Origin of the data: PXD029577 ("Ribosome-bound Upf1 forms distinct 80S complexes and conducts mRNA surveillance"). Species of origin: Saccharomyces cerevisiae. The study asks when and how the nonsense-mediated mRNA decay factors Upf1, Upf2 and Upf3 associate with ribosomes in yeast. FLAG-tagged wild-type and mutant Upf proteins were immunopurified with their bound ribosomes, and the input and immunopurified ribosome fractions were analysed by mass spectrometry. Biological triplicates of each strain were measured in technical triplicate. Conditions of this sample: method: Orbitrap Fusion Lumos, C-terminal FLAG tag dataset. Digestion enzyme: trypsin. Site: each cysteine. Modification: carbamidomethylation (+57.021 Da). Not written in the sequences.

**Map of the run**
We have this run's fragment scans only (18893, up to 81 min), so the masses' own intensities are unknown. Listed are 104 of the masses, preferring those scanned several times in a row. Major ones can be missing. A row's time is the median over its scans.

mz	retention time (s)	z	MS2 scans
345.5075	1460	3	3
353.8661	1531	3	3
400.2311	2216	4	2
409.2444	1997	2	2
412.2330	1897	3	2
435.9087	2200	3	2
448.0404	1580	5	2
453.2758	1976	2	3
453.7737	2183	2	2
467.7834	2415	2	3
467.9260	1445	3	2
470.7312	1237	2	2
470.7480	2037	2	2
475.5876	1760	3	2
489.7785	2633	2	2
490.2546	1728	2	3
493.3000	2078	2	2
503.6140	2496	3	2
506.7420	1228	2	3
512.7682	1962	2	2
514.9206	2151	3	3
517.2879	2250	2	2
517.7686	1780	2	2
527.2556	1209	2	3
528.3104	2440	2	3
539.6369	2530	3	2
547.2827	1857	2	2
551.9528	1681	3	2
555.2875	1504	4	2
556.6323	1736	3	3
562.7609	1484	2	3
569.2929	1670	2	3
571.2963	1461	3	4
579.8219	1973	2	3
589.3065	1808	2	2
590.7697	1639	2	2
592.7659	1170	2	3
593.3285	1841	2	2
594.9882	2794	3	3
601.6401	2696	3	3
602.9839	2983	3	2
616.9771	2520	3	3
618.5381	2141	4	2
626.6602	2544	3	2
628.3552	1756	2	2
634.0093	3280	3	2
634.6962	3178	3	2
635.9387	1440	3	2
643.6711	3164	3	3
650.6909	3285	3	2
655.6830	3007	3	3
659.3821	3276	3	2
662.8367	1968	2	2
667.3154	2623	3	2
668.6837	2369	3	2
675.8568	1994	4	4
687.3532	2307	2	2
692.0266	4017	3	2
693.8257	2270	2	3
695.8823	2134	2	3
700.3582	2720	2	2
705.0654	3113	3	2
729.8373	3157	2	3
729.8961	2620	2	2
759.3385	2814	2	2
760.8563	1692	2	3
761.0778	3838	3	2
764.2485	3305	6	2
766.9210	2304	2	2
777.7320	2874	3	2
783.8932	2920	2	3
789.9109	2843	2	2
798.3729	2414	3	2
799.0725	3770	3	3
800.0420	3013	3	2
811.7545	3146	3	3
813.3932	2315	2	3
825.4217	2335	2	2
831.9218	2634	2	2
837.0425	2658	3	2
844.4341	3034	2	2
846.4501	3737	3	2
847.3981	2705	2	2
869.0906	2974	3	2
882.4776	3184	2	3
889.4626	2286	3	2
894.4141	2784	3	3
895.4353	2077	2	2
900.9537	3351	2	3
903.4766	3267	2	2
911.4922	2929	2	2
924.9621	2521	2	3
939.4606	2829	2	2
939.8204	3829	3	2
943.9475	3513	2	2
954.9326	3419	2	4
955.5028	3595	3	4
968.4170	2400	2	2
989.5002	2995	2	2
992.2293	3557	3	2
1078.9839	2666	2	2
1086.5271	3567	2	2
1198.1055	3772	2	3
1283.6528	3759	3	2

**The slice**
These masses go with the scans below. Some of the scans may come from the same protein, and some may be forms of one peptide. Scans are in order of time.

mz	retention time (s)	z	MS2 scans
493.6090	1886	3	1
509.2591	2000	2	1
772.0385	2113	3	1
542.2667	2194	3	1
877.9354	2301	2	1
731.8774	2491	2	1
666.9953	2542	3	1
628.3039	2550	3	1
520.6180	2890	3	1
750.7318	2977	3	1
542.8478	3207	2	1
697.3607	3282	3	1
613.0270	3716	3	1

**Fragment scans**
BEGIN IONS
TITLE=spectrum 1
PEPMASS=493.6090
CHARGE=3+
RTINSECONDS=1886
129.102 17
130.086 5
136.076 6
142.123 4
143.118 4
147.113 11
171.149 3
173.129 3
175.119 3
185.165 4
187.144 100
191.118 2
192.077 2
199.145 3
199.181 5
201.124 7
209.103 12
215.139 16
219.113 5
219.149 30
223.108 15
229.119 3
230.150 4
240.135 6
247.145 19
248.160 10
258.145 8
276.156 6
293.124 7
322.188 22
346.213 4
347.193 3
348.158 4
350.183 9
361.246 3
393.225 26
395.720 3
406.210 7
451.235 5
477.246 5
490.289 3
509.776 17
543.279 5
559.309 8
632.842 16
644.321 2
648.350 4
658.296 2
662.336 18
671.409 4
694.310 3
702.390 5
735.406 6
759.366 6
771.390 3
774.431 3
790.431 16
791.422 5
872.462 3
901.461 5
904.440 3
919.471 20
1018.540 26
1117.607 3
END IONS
Matched peaks:
129.102  y1-18
130.086  y1-17
147.113  y1
171.149  internal-VV-28
187.144  a2
199.145  internal-VV
201.124  internal-VE-28
215.139  b2
219.149  internal-FV-28
229.119  internal-VE
230.150  y2-18
240.135  internal-EK-18
247.145  internal-FV
248.160  y2
258.145  internal-EK
346.213  internal-FVV
361.246  y3
395.720  y7^2
451.235  y8-18^2
490.289  y4
509.776  y9^2
559.309  y10^2
632.842  y11^2
644.321  y6-18
662.336  y6
790.431  y7
901.461  y8-18
919.471  y8
1018.540  y9
1117.607  y10
Likeliest peptide: TIFVVEKGDEITK (0.99)

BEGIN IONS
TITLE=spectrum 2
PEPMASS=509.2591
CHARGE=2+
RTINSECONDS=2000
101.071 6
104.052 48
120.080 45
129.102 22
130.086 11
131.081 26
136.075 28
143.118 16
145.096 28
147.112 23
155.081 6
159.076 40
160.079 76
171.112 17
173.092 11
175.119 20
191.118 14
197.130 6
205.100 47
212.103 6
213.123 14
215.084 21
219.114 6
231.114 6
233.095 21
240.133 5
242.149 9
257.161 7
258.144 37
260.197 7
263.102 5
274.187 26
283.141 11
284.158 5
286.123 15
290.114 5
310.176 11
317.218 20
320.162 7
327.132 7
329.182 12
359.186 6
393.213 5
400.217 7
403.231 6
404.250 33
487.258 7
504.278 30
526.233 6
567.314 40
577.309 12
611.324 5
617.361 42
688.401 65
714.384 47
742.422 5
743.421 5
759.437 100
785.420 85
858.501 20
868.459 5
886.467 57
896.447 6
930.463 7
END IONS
Matched peaks:
104.052  M immonium
120.080  F immonium
129.102  y1-18
130.086  y1-17
136.075  Y immonium
143.118  internal-GI-28
145.096  internal-TA-28
147.112  y1
155.081  internal-TA-18
171.112  internal-GI
173.092  internal-TA
191.118  internal-AF-28
205.100  a2
215.084  b2-18
219.114  internal-AF
233.095  b2
240.133  internal-SGI-18
258.144  internal-SGI
260.197  y2
284.158  y5^2
286.123  b3-18
317.218  y3
320.162  internal-TAF
393.213  y7^2
404.250  y4
567.314  y5
714.384  y6
785.420  y7
868.459  y8-18
886.467  y8
Likeliest peptide: MTAFYSGIK (0.99)

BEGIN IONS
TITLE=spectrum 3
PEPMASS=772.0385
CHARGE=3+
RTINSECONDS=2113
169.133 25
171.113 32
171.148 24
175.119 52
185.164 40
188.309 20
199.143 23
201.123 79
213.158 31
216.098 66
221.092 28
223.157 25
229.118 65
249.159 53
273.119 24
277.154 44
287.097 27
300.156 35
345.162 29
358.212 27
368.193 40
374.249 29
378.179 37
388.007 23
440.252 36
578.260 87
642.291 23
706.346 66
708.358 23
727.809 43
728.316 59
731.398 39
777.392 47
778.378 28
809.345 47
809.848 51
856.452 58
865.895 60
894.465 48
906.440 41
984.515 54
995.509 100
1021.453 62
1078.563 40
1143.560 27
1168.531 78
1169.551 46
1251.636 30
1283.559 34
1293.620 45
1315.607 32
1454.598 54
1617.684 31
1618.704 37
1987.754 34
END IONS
Matched peaks:
171.113  b2
201.123  y2-17
273.119  internal-GSQ
287.097  internal-GND
345.162  y6-17^2
368.193  b4-18
378.179  y3
578.260  y5
642.291  y11^2
706.346  y6
727.809  y13^2
728.316  y13^2 isotope
777.392  y7
809.345  y14^2
809.848  y14^2 isotope
865.895  y15^2
906.440  y8
1021.453  y9
1168.531  y10
1283.559  y11
1454.598  y13
1617.684  y14
Likeliest peptide: LGSQVVLYGNDFDEAKAECAK (0.99)
Likely co-fragmented peptide: DLATM[Oxidation]TYEEVAKR (2+, m/z 771.88): y1 175.119, b2 229.118, b3 300.156, y3 374.249, y7 894.465, y8 995.509

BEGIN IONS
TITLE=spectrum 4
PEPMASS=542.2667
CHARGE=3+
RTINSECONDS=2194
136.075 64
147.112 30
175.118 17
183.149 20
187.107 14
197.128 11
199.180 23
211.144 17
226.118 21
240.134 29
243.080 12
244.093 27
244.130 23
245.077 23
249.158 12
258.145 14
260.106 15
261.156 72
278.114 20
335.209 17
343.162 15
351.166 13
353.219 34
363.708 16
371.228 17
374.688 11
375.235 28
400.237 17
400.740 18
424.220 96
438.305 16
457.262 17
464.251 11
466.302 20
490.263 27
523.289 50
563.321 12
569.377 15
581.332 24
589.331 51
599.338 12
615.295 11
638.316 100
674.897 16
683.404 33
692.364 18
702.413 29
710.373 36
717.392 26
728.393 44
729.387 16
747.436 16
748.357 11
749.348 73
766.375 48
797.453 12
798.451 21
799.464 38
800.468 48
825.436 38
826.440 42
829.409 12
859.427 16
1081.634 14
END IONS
Matched peaks:
136.075  Y immonium
147.112  y1
240.134  b2-18
244.093  internal-QD
244.130  y2-17
245.077  internal-DE
258.145  b2
260.106  internal-MQ
261.156  y2
278.114  internal-YN
343.162  internal-QDV
353.219  b3-18
371.228  b3
374.688  y6-18^2
424.220  y3
466.302  b4-18
523.289  y4
581.332  b5-18
599.338  b5
638.316  y5
710.373  b6-18
728.393  b6
748.357  y6-18
749.348  y6-17
766.375  y6
859.427  b7
Likeliest peptide: EKLLDEMQDVYNK (0.99)

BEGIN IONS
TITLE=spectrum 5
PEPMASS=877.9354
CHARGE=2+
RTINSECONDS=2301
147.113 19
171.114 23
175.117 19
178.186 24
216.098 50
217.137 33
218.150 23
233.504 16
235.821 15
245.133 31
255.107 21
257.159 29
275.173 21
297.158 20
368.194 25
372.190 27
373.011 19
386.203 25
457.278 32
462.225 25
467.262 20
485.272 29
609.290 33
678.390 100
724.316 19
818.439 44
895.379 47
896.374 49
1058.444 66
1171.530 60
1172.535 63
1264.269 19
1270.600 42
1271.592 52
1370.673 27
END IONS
Compared with scan 3, the neutral mass is about 559.24 Da lighter. Recurring here: that scan's b2. Shifted by that mass: that scan's y6 to 147.113 (y1 here), y7 to 218.150 (y2 here), y9 to 462.225 (y4 here), y10 to 609.290 (y5 here), y11 to 724.316 (y6 here).
Matched peaks:
147.113  y1
171.114  b2
218.150  y2
368.194  b4-18
372.190  internal-GSQV
386.203  b4
457.278  a5
462.225  y4
467.262  b5-18
485.272  b5
609.290  y5
724.316  y6
895.379  y8
896.374  y8 isotope
1058.444  y9
1171.530  y10
1172.535  y10 isotope
1270.600  y11
1271.592  y11 isotope
Likeliest peptide: LGSQVVLYGNDFDEAK (0.99)

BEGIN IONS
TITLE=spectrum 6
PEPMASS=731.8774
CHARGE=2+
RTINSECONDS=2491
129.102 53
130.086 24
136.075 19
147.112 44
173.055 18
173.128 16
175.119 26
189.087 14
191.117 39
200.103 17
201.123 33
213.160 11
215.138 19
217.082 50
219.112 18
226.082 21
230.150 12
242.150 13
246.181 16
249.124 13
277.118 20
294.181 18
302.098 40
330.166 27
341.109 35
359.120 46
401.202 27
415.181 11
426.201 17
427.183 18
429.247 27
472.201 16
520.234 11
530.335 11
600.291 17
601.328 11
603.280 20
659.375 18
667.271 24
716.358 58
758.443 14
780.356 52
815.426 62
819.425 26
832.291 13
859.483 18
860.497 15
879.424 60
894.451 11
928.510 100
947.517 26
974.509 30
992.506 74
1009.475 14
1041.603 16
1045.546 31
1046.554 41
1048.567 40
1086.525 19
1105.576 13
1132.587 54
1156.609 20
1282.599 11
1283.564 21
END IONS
Matched peaks:
129.102  y1-18
130.086  y1-17
147.112  y1
173.055  b2
246.181  y2
302.098  b3
415.181  b4
819.425  y7
947.517  y8
1048.567  y9
1086.525  b10
Likeliest peptide: GDEITKLEEAMVK (0.99)

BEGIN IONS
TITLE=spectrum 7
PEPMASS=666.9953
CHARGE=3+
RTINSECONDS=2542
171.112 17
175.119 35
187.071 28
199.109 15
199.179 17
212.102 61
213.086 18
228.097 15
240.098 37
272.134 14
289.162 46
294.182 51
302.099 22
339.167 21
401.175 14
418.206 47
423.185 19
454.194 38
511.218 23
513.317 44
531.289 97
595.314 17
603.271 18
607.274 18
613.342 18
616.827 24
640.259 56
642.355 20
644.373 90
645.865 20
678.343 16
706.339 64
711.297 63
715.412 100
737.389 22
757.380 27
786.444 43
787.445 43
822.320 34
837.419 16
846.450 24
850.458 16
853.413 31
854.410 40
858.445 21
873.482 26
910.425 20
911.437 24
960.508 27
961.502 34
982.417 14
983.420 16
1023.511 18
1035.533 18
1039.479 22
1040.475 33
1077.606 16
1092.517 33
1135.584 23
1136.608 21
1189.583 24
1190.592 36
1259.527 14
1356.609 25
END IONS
Matched peaks:
175.119  y1
199.109  b2-17
272.134  y2-17
289.162  y2
401.175  y3-17
418.206  y3
531.289  y4
607.274  b5
644.373  y5
678.343  a6
706.339  b6
715.412  y6
786.444  y7
787.445  y7 isotope
853.413  b7
873.482  y8
910.425  b8
960.508  y9
1039.479  b9
Likeliest peptide: KSEDFVFGESSAALLENR (0.99)

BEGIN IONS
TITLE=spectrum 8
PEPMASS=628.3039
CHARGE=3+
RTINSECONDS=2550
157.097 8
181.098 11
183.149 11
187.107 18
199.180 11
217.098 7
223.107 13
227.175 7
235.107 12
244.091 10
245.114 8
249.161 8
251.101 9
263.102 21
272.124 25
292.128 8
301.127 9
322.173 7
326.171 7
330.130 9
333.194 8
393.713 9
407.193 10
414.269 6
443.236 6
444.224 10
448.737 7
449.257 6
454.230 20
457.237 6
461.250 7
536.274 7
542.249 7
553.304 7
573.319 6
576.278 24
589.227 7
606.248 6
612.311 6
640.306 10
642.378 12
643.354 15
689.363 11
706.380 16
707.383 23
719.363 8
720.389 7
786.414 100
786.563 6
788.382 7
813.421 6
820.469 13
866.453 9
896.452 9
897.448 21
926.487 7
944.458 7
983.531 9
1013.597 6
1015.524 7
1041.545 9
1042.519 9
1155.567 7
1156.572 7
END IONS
Matched peaks:
235.107  a2
263.102  b2
326.171  internal-PID
333.194  y2
393.713  y6^2
444.224  y3-17
448.737  y7-18^2
454.230  internal-QPID
461.250  y3
576.278  y4
589.227  b6-17
606.248  b6
640.306  internal-PIDQW
689.363  y5
786.414  y6
896.452  y7-18
897.448  y7-17
Likeliest peptide: FDASANLSYQPIDQWK (0.90)

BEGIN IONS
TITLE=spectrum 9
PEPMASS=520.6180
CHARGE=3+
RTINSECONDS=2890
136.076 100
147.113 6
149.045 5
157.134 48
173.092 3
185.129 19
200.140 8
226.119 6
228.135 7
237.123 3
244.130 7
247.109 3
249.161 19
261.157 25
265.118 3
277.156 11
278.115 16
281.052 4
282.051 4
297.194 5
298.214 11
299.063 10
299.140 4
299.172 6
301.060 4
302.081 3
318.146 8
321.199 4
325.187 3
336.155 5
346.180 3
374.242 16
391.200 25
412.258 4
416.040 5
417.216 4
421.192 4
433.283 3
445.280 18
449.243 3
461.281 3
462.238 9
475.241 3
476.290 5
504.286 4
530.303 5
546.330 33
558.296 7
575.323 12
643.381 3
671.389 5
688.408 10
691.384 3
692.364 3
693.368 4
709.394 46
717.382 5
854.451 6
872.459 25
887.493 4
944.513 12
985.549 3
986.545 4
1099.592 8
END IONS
Matched peaks:
136.076  Y immonium
147.113  y1
157.134  a2
173.092  internal-TA
185.129  b2
200.140  internal-NI-28
228.135  internal-NI
237.123  internal-YT-28
244.130  y2-17
247.109  internal-YT-18
249.161  internal-LY-28
261.157  y2
265.118  internal-YT
277.156  internal-LY
278.115  internal-YN
298.214  b3
299.172  internal-ALN
318.146  internal-YTA-18
336.155  internal-YTA
374.242  y3
391.200  internal-LYN
433.283  a4
445.280  y4
449.243  internal-YTAL
461.281  b4
504.286  internal-ILYN
546.330  y5
558.296  b5-17
575.323  b5
671.389  b6-17
688.408  b6
691.384  y6-18
692.364  y6-17
709.394  y6
854.451  y7-18
872.459  y7
985.549  y8
1099.592  y9
Likeliest peptide: AILYNIYYTALNK (0.99)

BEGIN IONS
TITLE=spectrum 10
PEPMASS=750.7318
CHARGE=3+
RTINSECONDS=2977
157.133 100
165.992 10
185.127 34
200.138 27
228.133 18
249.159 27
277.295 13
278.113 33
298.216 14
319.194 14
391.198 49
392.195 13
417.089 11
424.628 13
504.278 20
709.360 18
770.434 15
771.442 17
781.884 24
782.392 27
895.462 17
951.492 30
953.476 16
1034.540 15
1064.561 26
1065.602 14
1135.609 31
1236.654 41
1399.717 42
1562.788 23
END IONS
Relative to scan 9, the neutral mass is about 690.34 Da heavier. Shared peaks include that scan's b2 and b3. Moved by the same mass: that scan's y2 to 951.492 (y8 here), y3 to 1064.561 (y9 here), y4 to 1135.609 (y10 here), y5 to 1236.654 (y11 here), y6 to 1399.717 (y12 here).
Matched peaks:
157.133  a2
185.127  b2
200.138  y2-18
228.133  internal-NI
278.113  internal-YN
298.216  b3
319.194  y3
391.198  internal-LYN
504.278  internal-ILYN
709.360  y6
781.884  y13^2
782.392  y13^2 isotope
895.462  y15^2
951.492  y8
1064.561  y9
1135.609  y10
1236.654  y11
1399.717  y12
1562.788  y13
Likeliest peptide: AILYNIYYTALNKDFQTAK (0.99)

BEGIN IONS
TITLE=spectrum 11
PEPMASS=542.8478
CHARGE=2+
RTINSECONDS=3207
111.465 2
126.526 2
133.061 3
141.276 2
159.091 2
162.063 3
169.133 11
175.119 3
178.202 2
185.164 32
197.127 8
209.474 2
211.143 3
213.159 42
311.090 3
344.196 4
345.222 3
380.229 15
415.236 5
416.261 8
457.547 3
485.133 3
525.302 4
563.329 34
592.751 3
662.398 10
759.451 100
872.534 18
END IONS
Matched peaks:
169.133  internal-PV-28
175.119  y1
185.164  a2
197.127  internal-PV
211.143  internal-LP
213.159  b2
344.196  internal-PVF
345.222  y3
380.229  y7^2
415.236  internal-PVFA
416.261  y4
563.329  y5
662.398  y6
759.451  y7
872.534  y8
Likeliest peptide: VLLPVFALGR (0.99)

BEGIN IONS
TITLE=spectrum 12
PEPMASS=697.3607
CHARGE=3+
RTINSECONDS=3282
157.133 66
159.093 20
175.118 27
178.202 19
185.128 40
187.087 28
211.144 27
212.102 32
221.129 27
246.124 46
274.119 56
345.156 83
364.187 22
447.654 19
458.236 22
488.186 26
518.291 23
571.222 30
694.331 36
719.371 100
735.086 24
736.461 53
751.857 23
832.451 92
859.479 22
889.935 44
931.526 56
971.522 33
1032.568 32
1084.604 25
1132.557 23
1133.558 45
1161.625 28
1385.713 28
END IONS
Matched peaks:
157.133  internal-AL-28
159.093  W immonium
175.118  y1
185.128  internal-AL
211.144  internal-LP
212.102  internal-PN
246.124  a2
274.119  b2
345.156  b3
458.236  b4
518.291  y4
719.371  y6
751.857  y13-17^2
832.451  y7
931.526  y8
1032.568  y9
1161.625  y10
Likeliest peptide: SWALLPNM[Oxidation]ETVLNSLTER (0.99)

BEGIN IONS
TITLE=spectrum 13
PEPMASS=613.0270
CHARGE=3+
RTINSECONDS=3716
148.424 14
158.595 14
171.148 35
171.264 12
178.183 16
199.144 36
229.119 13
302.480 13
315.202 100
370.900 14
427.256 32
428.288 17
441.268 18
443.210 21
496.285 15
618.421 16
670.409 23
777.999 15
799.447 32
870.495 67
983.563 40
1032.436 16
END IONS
Matched peaks:
171.148  a2
199.144  b2
229.119  internal-VE
315.202  y3
427.256  b4
428.288  y4
441.268  internal-VEVL
443.210  internal-AELE
670.409  y6
799.447  y7
870.495  y8
983.563  y9
Likeliest peptide: VVEVLQSVIAELEIPAK (0.99)

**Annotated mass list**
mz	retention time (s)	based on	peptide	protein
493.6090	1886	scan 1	TIFVVEKGDEITK	NIP1
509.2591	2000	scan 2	MTAFYSGIK	NIP1
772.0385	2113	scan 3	LGSQVVLYGNDFDEAKAECAK	ILV1
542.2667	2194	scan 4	EKLLDEMQDVYNK	NIP1
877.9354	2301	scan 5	LGSQVVLYGNDFDEAK	ILV1
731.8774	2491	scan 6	GDEITKLEEAMVK	NIP1
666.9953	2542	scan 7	KSEDFVFGESSAALLENR	WBP1
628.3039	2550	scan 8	FDASANLSYQPIDQWK	NIP1
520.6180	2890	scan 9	AILYNIYYTALNK	NIP1
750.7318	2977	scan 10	AILYNIYYTALNKDFQTAK	NIP1
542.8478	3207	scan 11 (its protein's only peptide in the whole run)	VLLPVFALGR	YSH1 (rests on one peptide)
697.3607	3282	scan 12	SWALLPNM[Oxidation]ETVLNSLTER	NIP1
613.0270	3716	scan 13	VVEVLQSVIAELEIPAK	NIP1

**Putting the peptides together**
- Scans 1, 2, 4, 6, 8, 9, 10, 12 and 13: 9 peptides of Eukaryotic translation initiation factor 3 subunit C (NIP1, P32497). These scans cover residues 117-129, 304-319, 502-520, 633-641, 699-716, 752-768 and 774-793 of its 812 residues.
- Scans 3 and 5: 2 peptides of Threonine dehydratase, mitochondrial (ILV1, P00927). These scans cover residues 171-191 of its 576 residues.